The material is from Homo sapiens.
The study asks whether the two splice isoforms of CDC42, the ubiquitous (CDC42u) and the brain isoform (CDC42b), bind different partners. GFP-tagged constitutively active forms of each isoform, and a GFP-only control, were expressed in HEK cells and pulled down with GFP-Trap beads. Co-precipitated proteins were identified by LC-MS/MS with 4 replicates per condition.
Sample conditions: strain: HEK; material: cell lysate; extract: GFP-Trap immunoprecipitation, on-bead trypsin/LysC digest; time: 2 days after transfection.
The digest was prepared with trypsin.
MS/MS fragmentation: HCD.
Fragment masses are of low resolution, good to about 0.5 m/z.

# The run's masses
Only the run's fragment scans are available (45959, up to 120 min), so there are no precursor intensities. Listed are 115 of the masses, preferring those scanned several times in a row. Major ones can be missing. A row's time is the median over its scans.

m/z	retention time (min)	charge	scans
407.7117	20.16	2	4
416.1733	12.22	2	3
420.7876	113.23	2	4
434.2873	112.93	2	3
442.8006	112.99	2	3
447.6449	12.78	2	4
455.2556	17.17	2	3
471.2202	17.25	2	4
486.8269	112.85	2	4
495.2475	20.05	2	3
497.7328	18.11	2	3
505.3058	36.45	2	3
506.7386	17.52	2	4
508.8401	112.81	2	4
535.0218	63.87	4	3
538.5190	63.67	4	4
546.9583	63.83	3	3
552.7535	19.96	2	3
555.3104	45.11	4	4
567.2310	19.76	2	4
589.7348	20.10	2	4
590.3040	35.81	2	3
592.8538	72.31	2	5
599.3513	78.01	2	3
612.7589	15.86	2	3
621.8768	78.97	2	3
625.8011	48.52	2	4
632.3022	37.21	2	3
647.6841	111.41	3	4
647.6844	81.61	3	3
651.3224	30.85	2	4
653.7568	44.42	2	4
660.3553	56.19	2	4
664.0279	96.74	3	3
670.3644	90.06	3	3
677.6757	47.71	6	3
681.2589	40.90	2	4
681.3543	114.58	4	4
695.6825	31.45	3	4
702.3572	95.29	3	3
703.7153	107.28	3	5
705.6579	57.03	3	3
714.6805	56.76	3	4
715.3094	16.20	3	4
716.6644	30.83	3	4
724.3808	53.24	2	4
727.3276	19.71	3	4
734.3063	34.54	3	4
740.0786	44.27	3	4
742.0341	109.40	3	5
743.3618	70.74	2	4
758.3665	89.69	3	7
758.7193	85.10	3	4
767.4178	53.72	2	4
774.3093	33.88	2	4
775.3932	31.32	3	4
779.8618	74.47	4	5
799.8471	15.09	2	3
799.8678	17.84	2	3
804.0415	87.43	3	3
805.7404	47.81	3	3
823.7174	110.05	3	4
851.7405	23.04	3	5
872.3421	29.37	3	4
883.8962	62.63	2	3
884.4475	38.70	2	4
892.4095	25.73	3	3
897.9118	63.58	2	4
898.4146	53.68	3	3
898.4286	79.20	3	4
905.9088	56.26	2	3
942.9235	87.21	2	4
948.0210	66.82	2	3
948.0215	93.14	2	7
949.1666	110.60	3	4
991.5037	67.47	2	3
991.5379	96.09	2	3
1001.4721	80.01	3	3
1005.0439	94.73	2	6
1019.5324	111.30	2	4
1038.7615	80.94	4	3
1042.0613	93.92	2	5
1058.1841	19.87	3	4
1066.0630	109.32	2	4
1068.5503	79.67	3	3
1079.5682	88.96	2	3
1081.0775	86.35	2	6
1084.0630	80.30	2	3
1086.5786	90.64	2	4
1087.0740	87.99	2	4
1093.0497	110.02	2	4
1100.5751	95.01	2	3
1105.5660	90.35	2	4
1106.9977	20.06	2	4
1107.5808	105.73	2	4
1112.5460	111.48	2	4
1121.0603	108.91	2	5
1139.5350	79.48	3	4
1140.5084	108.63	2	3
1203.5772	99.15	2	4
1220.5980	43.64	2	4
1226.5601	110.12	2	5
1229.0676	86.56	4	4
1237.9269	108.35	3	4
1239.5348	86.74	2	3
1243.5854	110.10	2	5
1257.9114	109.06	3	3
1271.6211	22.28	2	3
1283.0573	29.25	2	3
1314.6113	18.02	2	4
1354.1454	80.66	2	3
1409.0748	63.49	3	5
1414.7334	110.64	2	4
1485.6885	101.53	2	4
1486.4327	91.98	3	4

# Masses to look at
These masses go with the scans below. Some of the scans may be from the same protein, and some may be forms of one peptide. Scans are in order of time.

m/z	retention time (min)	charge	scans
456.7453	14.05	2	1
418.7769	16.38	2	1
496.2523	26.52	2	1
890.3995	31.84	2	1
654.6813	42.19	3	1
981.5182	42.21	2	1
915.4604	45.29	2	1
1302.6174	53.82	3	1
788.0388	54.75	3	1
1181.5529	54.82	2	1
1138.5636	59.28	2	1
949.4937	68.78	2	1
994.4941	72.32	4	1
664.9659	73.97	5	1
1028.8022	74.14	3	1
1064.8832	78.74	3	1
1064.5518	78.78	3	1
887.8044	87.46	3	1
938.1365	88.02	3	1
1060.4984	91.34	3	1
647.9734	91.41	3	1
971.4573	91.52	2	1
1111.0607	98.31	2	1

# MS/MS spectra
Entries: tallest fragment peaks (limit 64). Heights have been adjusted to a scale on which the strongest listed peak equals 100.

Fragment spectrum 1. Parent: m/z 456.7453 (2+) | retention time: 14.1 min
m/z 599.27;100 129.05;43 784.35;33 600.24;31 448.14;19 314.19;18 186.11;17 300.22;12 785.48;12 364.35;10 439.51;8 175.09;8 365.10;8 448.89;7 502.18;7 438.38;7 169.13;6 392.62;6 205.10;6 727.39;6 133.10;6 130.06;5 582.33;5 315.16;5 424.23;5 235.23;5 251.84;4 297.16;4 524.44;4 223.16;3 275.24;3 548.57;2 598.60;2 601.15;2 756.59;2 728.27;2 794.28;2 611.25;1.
Identified fragments: y1 = 175.09 | y3 = 365.10 | y4 = 502.18 | y5 = 599.27 | y5^2 = 300.22 | y6 = 727.39 | y6^2 = 364.35 | y7 = 784.35 | y7^2 = 392.62 | b2 = 186.11 | b3 = 314.19 | b2-NH3 = 169.13 | b3-NH3 = 297.16 | y5 isotope = 600.24 | y6 isotope = 728.27 | y7 isotope = 785.48
Peptide: KGKPHCSR (90%)
Protein: Large ribosomal subunit protein eL6 (RPL6, Q02878)

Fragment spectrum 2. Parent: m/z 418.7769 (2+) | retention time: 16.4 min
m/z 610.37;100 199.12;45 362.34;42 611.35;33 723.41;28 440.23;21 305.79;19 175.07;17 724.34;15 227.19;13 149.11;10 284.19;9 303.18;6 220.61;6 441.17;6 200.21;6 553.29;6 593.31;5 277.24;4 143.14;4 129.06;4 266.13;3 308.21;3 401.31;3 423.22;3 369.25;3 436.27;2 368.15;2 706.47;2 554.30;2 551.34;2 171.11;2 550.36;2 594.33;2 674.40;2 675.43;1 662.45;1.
Identified fragments: y1 = 175.07 | y2 = 303.18 | y3 = 440.23 | y4 = 553.29 | y4^2 = 277.24 | y5 = 610.37 | y5^2 = 305.79 | y6 = 723.41 | y6^2 = 362.34 | b2 = 227.19 | b3 = 284.19 | b6 = 662.45 | y3-NH3 = 423.22 | y5-NH3 = 593.31 | y6-NH3 = 706.47 | b3-H2O = 266.13 | a2 = 199.12 | a4 = 369.25 | y3 isotope = 441.17 | y4 isotope = 554.30 | y5-NH3 isotope = 594.33 | y5 isotope = 611.35 | y6 isotope = 724.34
Peptide: ILGIHKR (99%)
Protein: Protein PALS2 (PALS2, Q9NZW5)

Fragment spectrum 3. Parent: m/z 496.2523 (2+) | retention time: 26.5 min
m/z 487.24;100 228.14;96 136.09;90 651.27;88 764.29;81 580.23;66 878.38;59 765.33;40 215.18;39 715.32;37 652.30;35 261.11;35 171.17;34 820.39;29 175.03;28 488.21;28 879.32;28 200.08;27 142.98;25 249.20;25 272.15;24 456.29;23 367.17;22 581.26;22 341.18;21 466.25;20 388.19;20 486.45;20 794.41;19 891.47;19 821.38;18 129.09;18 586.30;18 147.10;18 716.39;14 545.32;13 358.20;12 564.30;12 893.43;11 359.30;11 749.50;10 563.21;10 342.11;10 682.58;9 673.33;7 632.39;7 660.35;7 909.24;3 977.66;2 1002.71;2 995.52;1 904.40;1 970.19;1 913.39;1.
Identified fragments: y1 = 175.03 | y4 = 466.25 | y5 = 580.23 | y6 = 651.27 | y7 = 764.29 | y8 = 878.38 | b2 = 228.14 | b3 = 341.18 | y5-NH3 = 563.21 | a2 = 200.08 | prec-H2O^2 = 487.24 | y5 isotope = 581.26 | y6 isotope = 652.30 | y7 isotope = 765.33 | y8 isotope = 879.32
Peptide: INLANCTSR (90%)
Protein: Anillin (ANLN, Q9NQW6)

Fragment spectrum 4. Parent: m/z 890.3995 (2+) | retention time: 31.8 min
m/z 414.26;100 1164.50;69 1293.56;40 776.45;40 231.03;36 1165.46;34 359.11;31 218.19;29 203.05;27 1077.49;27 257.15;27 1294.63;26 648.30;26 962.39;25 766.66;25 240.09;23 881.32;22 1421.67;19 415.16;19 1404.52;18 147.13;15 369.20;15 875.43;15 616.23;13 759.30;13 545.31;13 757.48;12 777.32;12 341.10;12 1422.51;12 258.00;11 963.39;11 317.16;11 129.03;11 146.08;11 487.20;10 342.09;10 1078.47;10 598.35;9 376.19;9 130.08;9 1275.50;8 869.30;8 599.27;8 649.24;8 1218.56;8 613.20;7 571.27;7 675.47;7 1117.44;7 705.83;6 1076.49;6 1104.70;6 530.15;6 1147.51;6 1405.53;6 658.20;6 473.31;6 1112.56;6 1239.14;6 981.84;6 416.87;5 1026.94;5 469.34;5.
Identified fragments: y1 = 147.13 | y2 = 218.19 | y3 = 317.16 | y4 = 414.26 | y5 = 545.31 | y6 = 648.30 | y7 = 776.45 | y8 = 875.43 | y9 = 962.39 | y10 = 1077.49 | y11 = 1164.50 | y12 = 1293.56 | y13 = 1421.67 | b2 = 231.03 | b3 = 359.11 | b4 = 487.20 | b5 = 616.23 | y1-H2O = 129.03 | y7-NH3 = 759.30 | y10-H2O^2 = 530.15 | y11-NH3 = 1147.51 | y12-H2O = 1275.50 | y13-NH3 = 1404.52 | b3-H2O = 341.10 | b4-H2O = 469.34 | b5-H2O = 598.35 | b11-NH3 = 1218.56 | a2 = 203.05 | prec-H2O^2 = 881.32 | y4 isotope = 415.16 | y6 isotope = 649.24 | y7 isotope = 777.32 | y9 isotope = 963.39 | y10 isotope = 1078.47 | y11 isotope = 1165.46 | y12 isotope = 1294.63 | y13-NH3 isotope = 1405.53 | y13 isotope = 1422.51
Peptide: TEQQESDSVQCMPVAK (90%)
Protein: Nucleus accumbens-associated protein 1 (NACC1, Q96RE7)

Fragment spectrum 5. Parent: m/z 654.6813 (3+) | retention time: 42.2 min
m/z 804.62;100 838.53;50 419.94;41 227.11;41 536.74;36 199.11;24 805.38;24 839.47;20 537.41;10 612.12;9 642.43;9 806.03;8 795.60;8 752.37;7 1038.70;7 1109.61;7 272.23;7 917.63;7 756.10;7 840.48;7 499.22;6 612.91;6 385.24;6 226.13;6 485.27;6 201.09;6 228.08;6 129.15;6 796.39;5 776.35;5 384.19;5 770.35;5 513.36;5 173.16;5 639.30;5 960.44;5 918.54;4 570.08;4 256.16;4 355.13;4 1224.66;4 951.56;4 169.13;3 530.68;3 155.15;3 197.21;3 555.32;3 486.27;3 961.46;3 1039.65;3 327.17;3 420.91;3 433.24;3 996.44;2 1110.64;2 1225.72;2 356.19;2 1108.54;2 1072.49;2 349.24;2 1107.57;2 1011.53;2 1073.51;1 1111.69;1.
Identified fragments: y2 = 272.23 | y3 = 385.24 | y4 = 513.36 | y5 = 642.43 | y7 = 838.53 | y7^2 = 419.94 | y8 = 951.56 | y9 = 1038.70 | y10 = 1109.61 | y10^2 = 555.32 | y11 = 1224.66 | y14^2 = 756.10 | y15^2 = 804.62 | y15^3 = 536.74 | y17^2 = 917.63 | y17^3 = 612.12 | b2 = 129.15 | b3 = 226.13 | b4 = 355.13 | b5^2 = 227.11 | b11 = 1011.53 | y15-H2O^2 = 795.60 | a4 = 327.17 | y7 isotope = 839.47 | y9 isotope = 1039.65 | y10 isotope = 1110.64 | y11 isotope = 1225.72
Peptide: GAPEPGTQDASIPVEKLPR (99%)
Protein: NAD-dependent protein deacylase sirtuin-5, mitochondrial (SIRT5, Q9NXA8)

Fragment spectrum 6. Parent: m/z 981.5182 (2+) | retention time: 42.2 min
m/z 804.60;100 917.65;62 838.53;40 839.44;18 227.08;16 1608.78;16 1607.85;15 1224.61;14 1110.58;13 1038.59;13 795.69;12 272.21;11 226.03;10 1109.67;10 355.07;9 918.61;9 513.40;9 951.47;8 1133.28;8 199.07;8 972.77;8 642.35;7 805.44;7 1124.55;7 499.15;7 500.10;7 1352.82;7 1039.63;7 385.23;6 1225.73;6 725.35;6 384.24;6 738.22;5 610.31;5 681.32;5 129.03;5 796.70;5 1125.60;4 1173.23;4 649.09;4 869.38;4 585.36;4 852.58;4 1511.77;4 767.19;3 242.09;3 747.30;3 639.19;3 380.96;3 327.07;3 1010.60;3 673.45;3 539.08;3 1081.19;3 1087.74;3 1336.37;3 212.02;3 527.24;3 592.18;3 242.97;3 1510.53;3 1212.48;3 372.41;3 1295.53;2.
The same neutral mass as scan 5, at another charge and at about the same time. Recurring here: that scan's y5, y7, y8, y9, y10, y11, y15^2 and y17^2.
Identified fragments: y2 = 272.21 | y3 = 385.23 | y4 = 513.40 | y5 = 642.35 | y7 = 838.53 | y8 = 951.47 | y9 = 1038.59 | y10 = 1109.67 | y11 = 1224.61 | y12 = 1352.82 | y15 = 1607.85 | y15^2 = 804.60 | y17^2 = 917.65 | b2 = 129.03 | b3 = 226.03 | b4 = 355.07 | b7 = 610.31 | b8 = 738.22 | b12 = 1124.55 | y15-H2O^2 = 795.69 | b7-H2O = 592.18 | a4 = 327.07 | y7 isotope = 839.44 | y9 isotope = 1039.63 | b12 isotope = 1125.60 | y11 isotope = 1225.73 | y15 isotope = 1608.78
Peptide: GAPEPGTQDASIPVEKLPR (99%)
Protein: NAD-dependent protein deacylase sirtuin-5, mitochondrial (SIRT5, Q9NXA8)

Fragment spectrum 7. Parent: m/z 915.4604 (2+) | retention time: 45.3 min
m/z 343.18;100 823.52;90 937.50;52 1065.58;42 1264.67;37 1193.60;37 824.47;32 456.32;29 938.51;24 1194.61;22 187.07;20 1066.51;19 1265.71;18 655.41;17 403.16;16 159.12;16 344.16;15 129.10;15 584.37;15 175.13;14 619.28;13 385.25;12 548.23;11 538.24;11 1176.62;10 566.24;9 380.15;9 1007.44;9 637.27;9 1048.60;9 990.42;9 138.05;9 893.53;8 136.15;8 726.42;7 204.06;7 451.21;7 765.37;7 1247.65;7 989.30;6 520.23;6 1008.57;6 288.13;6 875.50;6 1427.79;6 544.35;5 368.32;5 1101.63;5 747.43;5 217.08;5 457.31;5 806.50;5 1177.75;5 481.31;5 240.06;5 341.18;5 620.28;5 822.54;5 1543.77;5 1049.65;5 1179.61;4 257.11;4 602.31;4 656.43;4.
Identified fragments: y1 = 175.13 | y3 = 343.18 | y4 = 456.32 | y5 = 584.37 | y6 = 655.41 | y7 = 726.42 | y8 = 823.52 | y9 = 937.50 | y10 = 1065.58 | y11 = 1193.60 | y12 = 1264.67 | y13 = 1427.79 | y15^2 = 822.54 | b2 = 187.07 | b3 = 288.13 | b4 = 403.16 | b5 = 566.24 | b6 = 637.27 | b7 = 765.37 | b8 = 893.53 | b9 = 1007.44 | y8-NH3 = 806.50 | y10-NH3 = 1048.60 | y11-NH3 = 1176.62 | y12-NH3 = 1247.65 | b4-H2O = 385.25 | b5-H2O = 548.23 | b6-H2O = 619.28 | b7-H2O = 747.43 | b8-H2O = 875.50 | b9-H2O = 989.30 | b9-NH3 = 990.42 | a2 = 159.12 | a5 = 538.24 | imm(Y) = 136.15 | y4 isotope = 457.31 | y6 isotope = 656.43 | y8 isotope = 824.47 | y9 isotope = 938.51 | b9 isotope = 1008.57 | y10-NH3 isotope = 1049.65 | y10 isotope = 1066.51 | y11-NH3 isotope = 1177.75 | y11 isotope = 1194.61 | y12 isotope = 1265.71
Peptide: SVTDYAQQNPAAQIPAR (99%)
Protein: a variant or close relative of Unconventional myosin-VI (MYO6, Q9UM54)

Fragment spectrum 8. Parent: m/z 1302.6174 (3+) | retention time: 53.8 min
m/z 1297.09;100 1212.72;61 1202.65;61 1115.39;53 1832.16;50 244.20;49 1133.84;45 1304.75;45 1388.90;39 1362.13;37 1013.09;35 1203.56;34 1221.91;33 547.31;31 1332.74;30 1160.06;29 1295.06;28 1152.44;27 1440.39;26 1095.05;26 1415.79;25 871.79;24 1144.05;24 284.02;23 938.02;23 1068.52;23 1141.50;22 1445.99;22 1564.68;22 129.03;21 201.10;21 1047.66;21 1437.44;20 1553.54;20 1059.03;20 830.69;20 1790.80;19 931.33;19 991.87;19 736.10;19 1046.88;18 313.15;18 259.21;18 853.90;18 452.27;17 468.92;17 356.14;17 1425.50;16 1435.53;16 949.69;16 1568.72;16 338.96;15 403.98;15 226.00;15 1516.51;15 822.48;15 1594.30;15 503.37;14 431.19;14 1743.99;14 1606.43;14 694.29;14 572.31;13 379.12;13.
Identified fragments: y2 = 244.20 | y4 = 452.27 | y6 = 694.29 | y7 = 822.48 | y8^2 = 468.92 | y10 = 1202.65 | y12 = 1388.90 | y26^2 = 1440.39 | b4 = 431.19 | b16^2 = 871.79 | b31^3 = 1152.44 | b33^2 = 1832.16 | b33^3 = 1221.91 | b19-H2O^2 = 1047.66 | b21-H2O^2 = 1133.84 | y10 isotope = 1203.56
Peptide: ATEEPEDVRSEAALDQEQITAAYSVEHNQLEAHPK (90%)
Protein: Protein PRRC2C (PRRC2C, Q9Y520)

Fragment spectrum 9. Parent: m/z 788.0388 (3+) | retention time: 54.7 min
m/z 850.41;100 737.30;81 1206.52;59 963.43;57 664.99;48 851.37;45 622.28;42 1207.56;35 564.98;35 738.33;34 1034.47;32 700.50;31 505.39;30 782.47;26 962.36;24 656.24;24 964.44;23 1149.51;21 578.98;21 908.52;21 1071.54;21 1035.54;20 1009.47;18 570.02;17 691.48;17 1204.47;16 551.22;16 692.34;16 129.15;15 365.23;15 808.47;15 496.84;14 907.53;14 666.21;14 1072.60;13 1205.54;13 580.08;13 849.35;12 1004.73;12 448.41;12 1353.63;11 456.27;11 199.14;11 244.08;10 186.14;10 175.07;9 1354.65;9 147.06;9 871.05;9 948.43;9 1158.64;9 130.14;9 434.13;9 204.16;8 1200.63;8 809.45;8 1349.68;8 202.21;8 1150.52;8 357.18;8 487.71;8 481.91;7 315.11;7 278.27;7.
Identified fragments: y1 = 147.06 | y2 = 278.27 | y3 = 365.23 | y5 = 551.22 | y7 = 737.30 | y8 = 850.41 | y9 = 963.43 | y10 = 1034.47 | y11 = 1149.51 | y12 = 1206.52 | y13 = 1353.63 | b8 = 808.47 | b9^2 = 448.41 | b10 = 1009.47 | b10^2 = 505.39 | b11^2 = 578.98 | b13^2 = 664.99 | b14^2 = 700.50 | y1-H2O = 129.15 | b4-H2O = 434.13 | b14-H2O^2 = 691.48 | y6 or b6 = 622.28 | b13-NH3^2 or b13-H2O^2 = 656.24 | y17^2 or b17^2 = 871.05 | y7 isotope = 738.33 | b8 isotope = 809.45 | y8 isotope = 851.37 | y9 isotope = 964.44 | y10 isotope = 1035.54 | y11 isotope = 1150.52 | y12 isotope = 1207.56 | y13 isotope = 1354.65
Peptide: HGKELGGESNFGDALLDAGESMK (99%)
Protein: Endophilin-A2 (SH3GL1, Q99961)

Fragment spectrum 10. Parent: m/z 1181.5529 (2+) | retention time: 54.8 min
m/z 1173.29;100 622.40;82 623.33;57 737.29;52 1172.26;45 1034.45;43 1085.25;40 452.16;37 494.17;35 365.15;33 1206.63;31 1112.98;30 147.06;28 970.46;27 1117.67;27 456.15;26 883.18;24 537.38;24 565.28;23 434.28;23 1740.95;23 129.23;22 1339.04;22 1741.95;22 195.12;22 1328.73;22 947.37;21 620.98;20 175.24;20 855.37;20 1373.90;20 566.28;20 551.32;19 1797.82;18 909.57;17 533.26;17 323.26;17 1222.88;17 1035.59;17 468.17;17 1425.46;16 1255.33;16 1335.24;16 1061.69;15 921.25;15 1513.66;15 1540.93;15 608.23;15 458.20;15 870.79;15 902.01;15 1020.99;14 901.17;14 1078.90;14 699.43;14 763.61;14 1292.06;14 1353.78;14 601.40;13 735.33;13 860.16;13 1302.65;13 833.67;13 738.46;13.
The same neutral mass as scan 9, at another charge and at about the same time. Recurring here: that scan's y1, y3, y5, y7, y10, y12 and y13.
Identified fragments: y1 = 147.06 | y3 = 365.15 | y4 = 494.17 | y5 = 551.32 | y7 = 737.29 | y10 = 1034.45 | y12 = 1206.63 | y13 = 1353.78 | y18 = 1797.82 | y22^2 = 1112.98 | b2 = 195.12 | b3 = 323.26 | b4 = 452.16 | b5 = 565.28 | b13 = 1328.73 | y1-H2O = 129.23 | y5-H2O = 533.26 | b4-H2O = 434.28 | a5 = 537.38 | b6 or y6 = 622.40 | y17^2 or b17^2 = 870.79 | y17 or b17 = 1740.95 | prec-H2O^2 = 1172.26 | y7 isotope = 738.46 | y10 isotope = 1035.59
Peptide: HGKELGGESNFGDALLDAGESMK (99%)
Protein: Endophilin-A2 (SH3GL1, Q99961)

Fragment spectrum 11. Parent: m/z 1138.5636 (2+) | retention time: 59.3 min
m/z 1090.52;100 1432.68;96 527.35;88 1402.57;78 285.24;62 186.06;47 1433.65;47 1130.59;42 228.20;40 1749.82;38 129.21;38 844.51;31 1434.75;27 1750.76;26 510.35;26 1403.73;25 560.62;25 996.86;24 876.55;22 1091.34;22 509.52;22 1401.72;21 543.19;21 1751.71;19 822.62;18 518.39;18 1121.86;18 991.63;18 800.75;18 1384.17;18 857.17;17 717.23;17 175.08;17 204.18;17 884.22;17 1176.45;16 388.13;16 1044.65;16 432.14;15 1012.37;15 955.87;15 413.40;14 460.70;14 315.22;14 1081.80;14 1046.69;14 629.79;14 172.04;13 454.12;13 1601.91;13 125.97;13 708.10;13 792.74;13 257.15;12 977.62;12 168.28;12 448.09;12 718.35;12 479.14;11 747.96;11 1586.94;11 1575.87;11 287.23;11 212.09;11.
Identified fragments: y1 = 175.08 | y9 = 991.63 | y13 = 1432.68 | y16 = 1749.82 | b2 = 186.06 | b3 = 285.24 | b4 = 413.40 | b5 = 527.35 | b8 = 844.51 | b5-NH3 = 510.35 | a3 = 257.15 | y13 isotope = 1433.65 | y16 isotope = 1750.76
Peptide: GQVKNPGYPQSEGLLGECMIR (90%)
Protein: Endophilin-A2 (SH3GL1, Q99961)

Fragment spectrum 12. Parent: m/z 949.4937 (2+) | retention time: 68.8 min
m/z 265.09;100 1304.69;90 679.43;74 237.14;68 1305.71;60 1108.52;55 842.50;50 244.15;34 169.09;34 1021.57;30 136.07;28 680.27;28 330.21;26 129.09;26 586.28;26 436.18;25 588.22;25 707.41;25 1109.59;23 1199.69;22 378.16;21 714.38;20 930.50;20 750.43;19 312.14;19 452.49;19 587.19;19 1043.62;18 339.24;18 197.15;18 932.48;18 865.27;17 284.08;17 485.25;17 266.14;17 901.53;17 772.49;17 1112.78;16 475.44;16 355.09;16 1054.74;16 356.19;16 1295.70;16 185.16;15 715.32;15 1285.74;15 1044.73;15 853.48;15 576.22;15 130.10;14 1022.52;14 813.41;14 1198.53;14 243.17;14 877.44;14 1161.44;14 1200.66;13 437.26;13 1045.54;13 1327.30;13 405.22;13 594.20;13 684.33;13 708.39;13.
Identified fragments: y2 = 244.15 | y4 = 485.25 | y6 = 679.43 | y7 = 750.43 | y8 = 853.48 | y10 = 1021.57 | y11 = 1108.52 | y13 = 1304.69 | b2 = 265.09 | b3 = 378.16 | b5 = 594.20 | b8 = 877.44 | y1-H2O = 129.09 | b5-H2O = 576.22 | b9-H2O = 930.50 | a2 = 237.14 | imm(Y) = 136.07 | y6 isotope = 680.27 | y10 isotope = 1022.52 | y11 isotope = 1109.59 | y13 isotope = 1305.71
Peptide: TYITDPVSAPCAPPLQPK (90%)
Protein: Lipoma-preferred partner (LPP, Q93052)

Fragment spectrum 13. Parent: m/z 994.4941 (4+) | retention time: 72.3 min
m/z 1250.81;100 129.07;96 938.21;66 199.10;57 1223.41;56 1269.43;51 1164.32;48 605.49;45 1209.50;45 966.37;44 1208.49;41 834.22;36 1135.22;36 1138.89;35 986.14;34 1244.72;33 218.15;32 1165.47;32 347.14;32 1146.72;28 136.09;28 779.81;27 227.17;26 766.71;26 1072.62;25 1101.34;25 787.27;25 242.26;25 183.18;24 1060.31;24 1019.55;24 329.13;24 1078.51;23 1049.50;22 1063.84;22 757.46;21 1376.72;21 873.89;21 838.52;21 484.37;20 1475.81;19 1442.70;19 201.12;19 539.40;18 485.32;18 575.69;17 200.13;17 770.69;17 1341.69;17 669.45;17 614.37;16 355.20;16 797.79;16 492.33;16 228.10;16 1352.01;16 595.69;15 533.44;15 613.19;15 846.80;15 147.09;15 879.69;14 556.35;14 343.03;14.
Identified fragments: y1 = 147.09 | y2 = 218.15 | y3 = 347.14 | y9 = 1019.55 | y12 = 1376.72 | y13 = 1475.81 | b2 = 227.17 | b3 = 355.20 | b4 = 484.37 | b5 = 613.19 | b8^2 = 492.33 | b9 = 1146.72 | b12^2 = 766.71 | b20^3 = 779.81 | b21^2 = 1250.81 | b21^3 = 834.22 | b29^3 = 1135.22 | y1-H2O = 129.07 | y2-NH3 = 201.12 | y3-H2O = 329.13 | y5-NH3 = 556.35 | a2 = 199.10 | b25^3 or b17^2 = 986.14 | imm(Y) = 136.09
Peptide: ILKEEQELYQKEGLGVNEVHYVDNQDCIDLIEAK (90%)
Protein: Unconventional myosin-VI (MYO6, Q9UM54)

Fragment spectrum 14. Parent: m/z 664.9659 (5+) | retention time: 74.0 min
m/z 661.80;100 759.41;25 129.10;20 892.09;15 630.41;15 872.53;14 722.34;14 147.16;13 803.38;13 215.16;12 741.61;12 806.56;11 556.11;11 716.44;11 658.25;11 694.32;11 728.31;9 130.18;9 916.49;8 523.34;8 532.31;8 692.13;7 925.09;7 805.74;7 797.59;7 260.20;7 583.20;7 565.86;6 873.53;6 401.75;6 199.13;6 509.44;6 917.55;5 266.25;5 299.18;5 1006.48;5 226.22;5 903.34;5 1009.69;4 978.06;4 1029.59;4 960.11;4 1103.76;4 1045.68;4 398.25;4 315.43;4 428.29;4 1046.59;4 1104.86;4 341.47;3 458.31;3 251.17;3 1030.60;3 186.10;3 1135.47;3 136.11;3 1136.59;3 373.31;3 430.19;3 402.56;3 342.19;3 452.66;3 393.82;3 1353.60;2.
Identified fragments: y1 = 147.16 | y2 = 260.20 | y3 = 373.31 | y5 = 630.41 | y7 = 872.53 | y12^2 = 692.13 | y13^2 = 741.61 | y16^2 = 903.34 | y17^2 = 960.11 | y18^2 = 1009.69 | y19^3 = 716.44 | b2 = 186.10 | b3 = 299.18 | y1-H2O = 129.10 | b5-NH3 = 532.31 | b8-NH3 = 803.38 | b9-NH3 = 916.49 | b10-NH3 = 1029.59 | y20^3 or b14^2 = 759.41 | y24^3 or b25-H2O^3 = 892.09 | prec-H2O^5 = 661.80 | y7 isotope = 873.53 | b9-NH3 isotope = 917.55 | b10-NH3 isotope = 1030.60
Peptide: QGLLHVGDIIKEVNGHEVGNNPKELQELLK (99%)
Protein: Protein PALS2 (PALS2, Q9NZW5)

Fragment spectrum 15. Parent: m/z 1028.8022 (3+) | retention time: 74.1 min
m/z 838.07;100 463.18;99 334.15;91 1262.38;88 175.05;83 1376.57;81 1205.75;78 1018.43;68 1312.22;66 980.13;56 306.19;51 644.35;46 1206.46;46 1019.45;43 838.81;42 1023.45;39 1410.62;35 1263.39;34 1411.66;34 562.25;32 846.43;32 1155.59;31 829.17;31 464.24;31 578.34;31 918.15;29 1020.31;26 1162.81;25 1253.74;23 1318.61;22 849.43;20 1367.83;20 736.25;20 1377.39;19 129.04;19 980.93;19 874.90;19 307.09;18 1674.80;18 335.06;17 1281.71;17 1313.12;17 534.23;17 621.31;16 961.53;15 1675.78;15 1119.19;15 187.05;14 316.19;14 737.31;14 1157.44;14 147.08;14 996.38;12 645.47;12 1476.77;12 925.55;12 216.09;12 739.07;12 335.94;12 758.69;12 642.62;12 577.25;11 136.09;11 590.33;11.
Identified fragments: y1 = 175.05 | y5 = 644.35 | y7 = 846.43 | y8 = 961.53 | y9 = 1018.43 | y10 = 1155.59 | y10^2 = 578.34 | y11 = 1318.61 | y13 = 1476.77 | y13^2 = 739.07 | y15 = 1674.80 | y15^2 = 838.07 | y22^2 = 1205.75 | y23^2 = 1262.38 | y25^2 = 1376.57 | b2 = 334.15 | b3 = 463.18 | b4 = 562.25 | b12 = 1410.62 | b2-H2O = 316.19 | a2 = 306.19 | a4 = 534.23 | b16-H2O^2 or y24^3 = 874.90 | y26^3 or y18^2 = 980.13 | imm(Y) = 136.09 | b3 isotope = 464.24 | y5 isotope = 645.47 | y9 isotope = 1019.45 | b12 isotope = 1411.66 | y15 isotope = 1675.78
Peptide: FWEVISD(-h2o)EHGIDPTGTYHGDSDLQLDR (30%); or FWEVISDE(-h2o)HGIDPTGTYHGDSDLQLDR (25%); or FWEVIS(-h2o)DEHGIDPTGTYHGDSDLQLDR (25%); or FWEVISDEHGID(-h2o)PTGTYHGDSDLQLDR (10%)
The doubt is over which residue is modified.
Protein: Tubulin beta chain (TUBB, P07437)

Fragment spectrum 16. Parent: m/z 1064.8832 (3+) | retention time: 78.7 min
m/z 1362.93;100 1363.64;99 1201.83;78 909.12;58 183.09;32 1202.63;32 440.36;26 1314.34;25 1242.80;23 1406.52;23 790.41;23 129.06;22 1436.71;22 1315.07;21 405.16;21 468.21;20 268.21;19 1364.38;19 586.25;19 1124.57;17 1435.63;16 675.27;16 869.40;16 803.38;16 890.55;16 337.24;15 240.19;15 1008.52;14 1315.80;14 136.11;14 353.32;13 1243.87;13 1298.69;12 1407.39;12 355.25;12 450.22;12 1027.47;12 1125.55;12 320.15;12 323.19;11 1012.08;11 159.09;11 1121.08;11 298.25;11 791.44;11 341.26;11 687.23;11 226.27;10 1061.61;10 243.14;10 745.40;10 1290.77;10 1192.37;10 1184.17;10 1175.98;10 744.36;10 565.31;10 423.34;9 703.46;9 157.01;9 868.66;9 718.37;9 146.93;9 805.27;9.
Identified fragments: y7 = 675.27 | y12 = 1124.57 | y15 = 1435.63 | y15^2 = 718.37 | y20^2 = 1012.08 | y21^2 = 1061.61 | y24^2 = 1201.83 | y27^2 = 1362.93 | y27^3 = 909.12 | y28^2 = 1406.52 | y31^3 = 1027.47 | b3 = 268.21 | b5 = 468.21 | b6 = 565.31 | b8 = 790.41 | y1-H2O = 129.06 | b5-H2O = 450.22 | b9-H2O = 869.40 | a3 = 240.19 | imm(W) = 159.09 | b8 isotope = 791.44 | y12 isotope = 1125.55
Peptide: LGPISPPQPPSVSAWN(deam)KPLTSFGSAPSSEGAK (45%); or LGPISPPQPPSVSAWNKPLTSFGSAPSSEGAK with an M+1 precursor (35%); or other (20%)
The extra dalton could be deamidation or an isotope peak.
Protein: Protein PRRC2C (PRRC2C, Q9Y520), if the peptide is right

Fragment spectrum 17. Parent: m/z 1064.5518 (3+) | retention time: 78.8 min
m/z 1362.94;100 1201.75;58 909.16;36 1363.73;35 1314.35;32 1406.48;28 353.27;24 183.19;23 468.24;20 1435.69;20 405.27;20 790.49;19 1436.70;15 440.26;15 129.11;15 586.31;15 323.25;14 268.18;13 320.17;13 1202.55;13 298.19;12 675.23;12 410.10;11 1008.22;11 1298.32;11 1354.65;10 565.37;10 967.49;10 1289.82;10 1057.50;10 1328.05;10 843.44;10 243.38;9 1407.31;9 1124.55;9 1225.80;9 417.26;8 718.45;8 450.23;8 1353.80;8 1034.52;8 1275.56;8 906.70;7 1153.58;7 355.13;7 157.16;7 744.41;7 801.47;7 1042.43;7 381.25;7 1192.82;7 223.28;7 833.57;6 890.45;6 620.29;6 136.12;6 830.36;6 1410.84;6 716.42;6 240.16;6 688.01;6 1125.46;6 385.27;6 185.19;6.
Identified fragments: y7 = 675.23 | y9^2 = 417.26 | y10 = 890.45 | y12 = 1124.55 | y15 = 1435.69 | y15^2 = 718.45 | y24^2 = 1201.75 | y24^3 = 801.47 | y26^2 = 1314.35 | y27^2 = 1362.94 | y27^3 = 909.16 | y28^2 = 1406.48 | y30^3 = 1008.22 | b3 = 268.18 | b4 = 381.25 | b5 = 468.24 | b6 = 565.37 | b8 = 790.49 | b20^2 = 1034.52 | y1-H2O = 129.11 | y27-H2O^2 = 1353.80 | b5-H2O = 450.23 | b10-NH3 = 967.49 | a3 = 240.16 | a4 = 353.27 | a5 = 440.26 | y12 isotope = 1125.46 | y15 isotope = 1436.70
Peptide: LGPISPPQPPSVSAWNKPLTSFGSAPSSEGAK (90%)
Protein: Protein PRRC2C (PRRC2C, Q9Y520)

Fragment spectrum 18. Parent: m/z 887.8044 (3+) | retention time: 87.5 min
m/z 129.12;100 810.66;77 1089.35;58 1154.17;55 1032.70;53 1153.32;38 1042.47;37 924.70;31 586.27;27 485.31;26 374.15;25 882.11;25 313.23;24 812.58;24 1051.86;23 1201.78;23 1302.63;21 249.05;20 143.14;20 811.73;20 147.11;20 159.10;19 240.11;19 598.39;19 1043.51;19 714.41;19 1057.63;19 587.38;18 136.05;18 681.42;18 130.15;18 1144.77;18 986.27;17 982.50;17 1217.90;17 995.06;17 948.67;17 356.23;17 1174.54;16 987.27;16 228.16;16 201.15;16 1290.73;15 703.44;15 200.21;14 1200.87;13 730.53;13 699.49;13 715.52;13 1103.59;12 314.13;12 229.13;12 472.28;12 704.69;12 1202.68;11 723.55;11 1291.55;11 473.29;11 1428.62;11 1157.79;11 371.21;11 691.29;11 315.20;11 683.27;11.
Identified fragments: y1 = 147.11 | y3 = 374.15 | y13^2 = 810.66 | y15^2 = 924.70 | y16^2 = 982.50 | y17^2 = 1032.70 | y18^2 = 1089.35 | y19^2 = 1153.32 | y20^2 = 1217.90 | y22^2 = 1302.63 | b3 = 228.16 | b4 = 356.23 | b5 = 485.31 | b6 = 598.39 | b7 = 699.49 | b10 = 1042.47 | b18^2 = 995.06 | b19^2 = 1051.86 | b21^2 = 1201.78 | y1-H2O = 129.12 | a3 = 200.21 | b7-H2O or b12^2 = 681.42 | b20^2 or y19-H2O^2 = 1144.77 | prec-H2O^3 = 882.11 | imm(Y) = 136.05 | imm(W) = 159.10 | b10 isotope = 1043.51
Peptide: GGLKELTDLDYRPIAMQSLWNIK (99%)
Protein: Phosphatidylinositol 3,4,5-trisphosphate 5-phosphatase 2 (INPPL1, O15357)

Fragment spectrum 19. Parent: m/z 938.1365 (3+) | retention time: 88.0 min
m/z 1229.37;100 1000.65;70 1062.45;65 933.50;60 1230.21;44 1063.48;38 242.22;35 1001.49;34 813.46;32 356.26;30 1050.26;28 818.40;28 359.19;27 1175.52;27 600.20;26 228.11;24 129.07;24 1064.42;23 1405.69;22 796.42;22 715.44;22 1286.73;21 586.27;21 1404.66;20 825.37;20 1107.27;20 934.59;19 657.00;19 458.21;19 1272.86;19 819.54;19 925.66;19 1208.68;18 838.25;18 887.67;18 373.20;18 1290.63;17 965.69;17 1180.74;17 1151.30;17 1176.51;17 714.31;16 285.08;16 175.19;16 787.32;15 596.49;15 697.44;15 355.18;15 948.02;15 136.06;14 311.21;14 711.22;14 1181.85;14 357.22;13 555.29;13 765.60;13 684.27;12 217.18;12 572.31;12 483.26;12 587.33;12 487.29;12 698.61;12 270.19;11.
Identified fragments: y1 = 175.19 | y3 = 373.20 | y4 = 487.29 | y6 = 715.44 | y7 = 818.40 | y8 = 933.50 | y9 = 1062.45 | y10 = 1175.52 | y11 = 1290.63 | y12 = 1404.66 | y15^2 = 887.67 | y17^2 = 1000.65 | y18^2 = 1050.26 | y20^2 = 1180.74 | y21^2 = 1229.37 | b2 = 129.07 | b3 = 242.22 | b4 = 356.26 | b7 = 714.31 | b8 = 813.46 | b8-NH3 = 796.42 | a6 = 572.31 | b6 or y5 = 600.20 | y6-H2O or b7-NH3 = 697.44 | y19^2 or b20^2 = 1107.27 | y8 isotope = 934.59 | y9 isotope = 1063.48 | y10 isotope = 1176.51
Peptide: AGINPFNVPEKQLNDIEDCDLNVVR (90%)
Protein: Proto-oncogene c-Rel (REL, Q04864)

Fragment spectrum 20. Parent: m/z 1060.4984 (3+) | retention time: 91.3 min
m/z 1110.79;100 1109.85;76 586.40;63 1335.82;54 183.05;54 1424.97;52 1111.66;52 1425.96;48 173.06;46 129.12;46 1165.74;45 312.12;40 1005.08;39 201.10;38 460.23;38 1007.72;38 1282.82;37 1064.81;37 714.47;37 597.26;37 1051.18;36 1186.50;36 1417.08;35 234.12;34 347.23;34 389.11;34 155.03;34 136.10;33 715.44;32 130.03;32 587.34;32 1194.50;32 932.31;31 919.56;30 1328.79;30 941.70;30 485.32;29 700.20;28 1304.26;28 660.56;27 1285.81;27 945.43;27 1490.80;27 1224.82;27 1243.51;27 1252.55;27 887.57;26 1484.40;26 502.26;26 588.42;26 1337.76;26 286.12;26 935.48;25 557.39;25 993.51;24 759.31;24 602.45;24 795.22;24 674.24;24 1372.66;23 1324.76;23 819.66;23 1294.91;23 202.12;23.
Identified fragments: y2 = 234.12 | y3 = 347.23 | y4 = 460.23 | y6 = 674.24 | y9 = 919.56 | y15 = 1335.82 | y23^2 = 1109.85 | b2 = 201.10 | b25^2 = 1224.82 | b27^2 = 1304.26 | b29^2 = 1417.08 | y1-H2O = 129.12 | b2-H2O = 183.05 | b3-H2O = 312.12 | b5-H2O = 502.26 | a2 = 173.06 | y19^2 or y27^3 = 887.57 | y20-NH3^2 or y20-H2O^2 = 935.48
Peptide: EAESCD[-18.0106]CLQGFQLTHSLGGGTGSGMGTLLISK (15%); or EAES[-18.0106]CDCLQGFQLTHSLGGGTGSGMGTLLISK (10%); or EAE[-18.0106]SCDCLQGFQLTHSLGGGTGSGMGTLLISK (5%); or other (70%)
The doubt is over which residue is modified.
Protein: Tubulin beta chain (TUBB, P07437) (or a close relative), if the peptide is right

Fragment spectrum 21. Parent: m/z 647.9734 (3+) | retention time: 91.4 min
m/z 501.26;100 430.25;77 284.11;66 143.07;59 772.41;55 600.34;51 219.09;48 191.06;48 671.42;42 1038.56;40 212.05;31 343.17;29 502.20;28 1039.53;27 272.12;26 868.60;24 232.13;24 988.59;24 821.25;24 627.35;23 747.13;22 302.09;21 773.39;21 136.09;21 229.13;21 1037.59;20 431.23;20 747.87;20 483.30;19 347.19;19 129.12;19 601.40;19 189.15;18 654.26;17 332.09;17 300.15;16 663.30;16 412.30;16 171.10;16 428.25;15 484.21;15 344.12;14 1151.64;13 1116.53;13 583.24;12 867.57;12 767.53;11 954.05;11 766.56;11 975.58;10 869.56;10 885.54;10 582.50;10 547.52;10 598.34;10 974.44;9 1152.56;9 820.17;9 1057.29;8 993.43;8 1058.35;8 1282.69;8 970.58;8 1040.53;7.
Identified fragments: y2 = 272.12 | y4 = 430.25 | y5 = 501.26 | y6 = 600.34 | y7 = 671.42 | y8 = 772.41 | y9 = 885.54 | y10 = 988.59 | y11 = 1116.53 | b2 = 219.09 | b3 = 332.09 | b6 = 663.30 | b9 = 1057.29 | y4-H2O = 412.30 | y5-H2O = 483.30 | y10-H2O = 970.58 | b11-H2O^2 = 627.35 | a2 = 191.06 | imm(Y) = 136.09 | y4 isotope = 431.23 | y5 isotope = 502.20 | y6 isotope = 601.40 | y8 isotope = 773.39
Peptide: SMIDDTYQCLTAVAGTPR (90%)
Protein: Neurochondrin (NCDN, Q9UBB6)

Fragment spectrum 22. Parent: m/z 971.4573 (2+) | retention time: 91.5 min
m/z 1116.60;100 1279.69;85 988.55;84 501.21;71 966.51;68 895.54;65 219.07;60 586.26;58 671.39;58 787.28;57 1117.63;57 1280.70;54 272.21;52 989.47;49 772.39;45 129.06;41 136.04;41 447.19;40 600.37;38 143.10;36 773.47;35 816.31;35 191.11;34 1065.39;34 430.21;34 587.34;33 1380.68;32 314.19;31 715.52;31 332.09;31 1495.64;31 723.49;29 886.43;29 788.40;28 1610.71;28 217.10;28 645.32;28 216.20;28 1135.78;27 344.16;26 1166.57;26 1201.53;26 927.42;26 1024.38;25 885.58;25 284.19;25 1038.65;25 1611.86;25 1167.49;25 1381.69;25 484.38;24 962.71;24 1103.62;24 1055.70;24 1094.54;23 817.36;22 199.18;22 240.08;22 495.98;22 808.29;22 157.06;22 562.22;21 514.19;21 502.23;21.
Same neutral mass as scan 21, in a different charge state and at about the same time. Shared peaks include that scan's y4, y5, y6, y7, y8, y9, y10 and y11.
Identified fragments: y2 = 272.21 | y4 = 430.21 | y5 = 501.21 | y6 = 600.37 | y7 = 671.39 | y8 = 772.39 | y9 = 885.58 | y10 = 988.55 | y11 = 1116.60 | y12 = 1279.69 | y13 = 1380.68 | y14 = 1495.64 | y15 = 1610.71 | b2 = 219.07 | b3 = 332.09 | b4 = 447.19 | b5 = 562.22 | y1-H2O = 157.06 | b3-H2O = 314.19 | b6-H2O = 645.32 | b7-H2O = 808.29 | a2 = 191.11 | prec-H2O^2 = 962.71 | imm(Y) = 136.04 | y5 isotope = 502.23 | y10 isotope = 989.47 | y11 isotope = 1117.63 | y12 isotope = 1280.70 | y13 isotope = 1381.69 | y15 isotope = 1611.86
Peptide: SMIDDTYQCLTAVAGTPR (90%)
Protein: Neurochondrin (NCDN, Q9UBB6)

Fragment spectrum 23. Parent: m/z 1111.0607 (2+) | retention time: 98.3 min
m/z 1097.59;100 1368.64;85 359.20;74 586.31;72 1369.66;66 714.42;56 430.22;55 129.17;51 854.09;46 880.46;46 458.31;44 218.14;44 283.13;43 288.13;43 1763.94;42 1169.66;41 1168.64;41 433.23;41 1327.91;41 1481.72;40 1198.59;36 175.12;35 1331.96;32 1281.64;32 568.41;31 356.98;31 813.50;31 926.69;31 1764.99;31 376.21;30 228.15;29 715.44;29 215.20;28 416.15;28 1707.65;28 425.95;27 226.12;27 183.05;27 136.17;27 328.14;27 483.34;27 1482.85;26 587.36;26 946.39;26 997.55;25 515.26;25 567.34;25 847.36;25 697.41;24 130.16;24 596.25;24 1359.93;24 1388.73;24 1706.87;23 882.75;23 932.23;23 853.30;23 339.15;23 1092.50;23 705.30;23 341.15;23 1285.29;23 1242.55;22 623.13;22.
Identified fragments: y2 = 218.14 | y4 = 376.21 | y8 = 880.46 | y10 = 1097.59 | y11 = 1168.64 | y12 = 1281.64 | y13 = 1368.64 | y14 = 1481.72 | y16 = 1706.87 | y16^2 = 854.09 | y17 = 1763.94 | y17^2 = 882.75 | y18^2 = 932.23 | b3 = 288.13 | b4 = 359.20 | b5 = 458.31 | b6 = 515.26 | y1-H2O = 129.17 | b4-H2O = 341.15 | a5 = 430.22 | imm(Y) = 136.17 | y13 isotope = 1369.66 | y14 isotope = 1482.85 | y17 isotope = 1764.99
Peptide: ATDAVGPQLSLANCYEVLSAAK (90%)
Protein: Kelch repeat and BTB domain-containing protein 11 (KBTBD11, O94819)

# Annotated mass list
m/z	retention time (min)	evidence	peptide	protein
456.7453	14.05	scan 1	KGKPHCSR	RPL6
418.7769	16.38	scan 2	ILGIHKR	PALS2
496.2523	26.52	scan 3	INLANCTSR	ANLN
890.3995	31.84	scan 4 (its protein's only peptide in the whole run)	TEQQESDSVQCMPVAK	NACC1 (rests on one peptide)
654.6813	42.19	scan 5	GAPEPGTQDASIPVEKLPR	SIRT5
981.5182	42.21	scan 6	GAPEPGTQDASIPVEKLPR	SIRT5
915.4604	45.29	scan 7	SVTDYAQQNPAAQIPAR	a variant or close relative of MYO6
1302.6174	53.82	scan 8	ATEEPEDVRSEAALDQEQITAAYSVEHNQLEAHPK	PRRC2C
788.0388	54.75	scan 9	HGKELGGESNFGDALLDAGESMK	SH3GL1
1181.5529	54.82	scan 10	HGKELGGESNFGDALLDAGESMK	SH3GL1
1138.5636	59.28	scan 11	GQVKNPGYPQSEGLLGECMIR	SH3GL1
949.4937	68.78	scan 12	TYITDPVSAPCAPPLQPK	LPP
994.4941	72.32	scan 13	ILKEEQELYQKEGLGVNEVHYVDNQDCIDLIEAK	MYO6
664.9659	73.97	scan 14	QGLLHVGDIIKEVNGHEVGNNPKELQELLK	PALS2
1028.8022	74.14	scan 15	FWEVISD(-h2o)EHGIDPTGTYHGDSDLQLDR (site uncertain)	TUBB
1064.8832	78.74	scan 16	LGPISPPQPPSVSAWN(deam)KPLTSFGSAPSSEGAK (only a guess)	PRRC2C, if the peptide is right
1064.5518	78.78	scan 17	LGPISPPQPPSVSAWNKPLTSFGSAPSSEGAK	PRRC2C
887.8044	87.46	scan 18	GGLKELTDLDYRPIAMQSLWNIK	INPPL1
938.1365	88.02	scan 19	AGINPFNVPEKQLNDIEDCDLNVVR	REL
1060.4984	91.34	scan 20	EAESCD[-18.0106]CLQGFQLTHSLGGGTGSGMGTLLISK (only a guess)	TUBB (or a close relative), if the peptide is right
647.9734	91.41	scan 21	SMIDDTYQCLTAVAGTPR	NCDN
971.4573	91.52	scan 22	SMIDDTYQCLTAVAGTPR	NCDN
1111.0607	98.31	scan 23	ATDAVGPQLSLANCYEVLSAAK	KBTBD11

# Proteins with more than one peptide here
- Scans 2 and 14: 2 peptides of Protein PALS2 (PALS2, Q9NZW5). These scans cover residues 130-136 and 166-195 of its 540 residues.
- Scans 7 and 13: 2 peptides of Unconventional myosin-VI (MYO6, Q9UM54) or of its close relatives.
- Scans 8 and 17: 2 peptides of Protein PRRC2C (PRRC2C, Q9Y520). These scans cover residues 825-859 and 2009-2040 of its 2896 residues. Scan 16 may belong here too.
- Scans 9, 10 and 11: 2 peptides of Endophilin-A2 (SH3GL1, Q99961). These scans cover residues 79-122 of its 368 residues.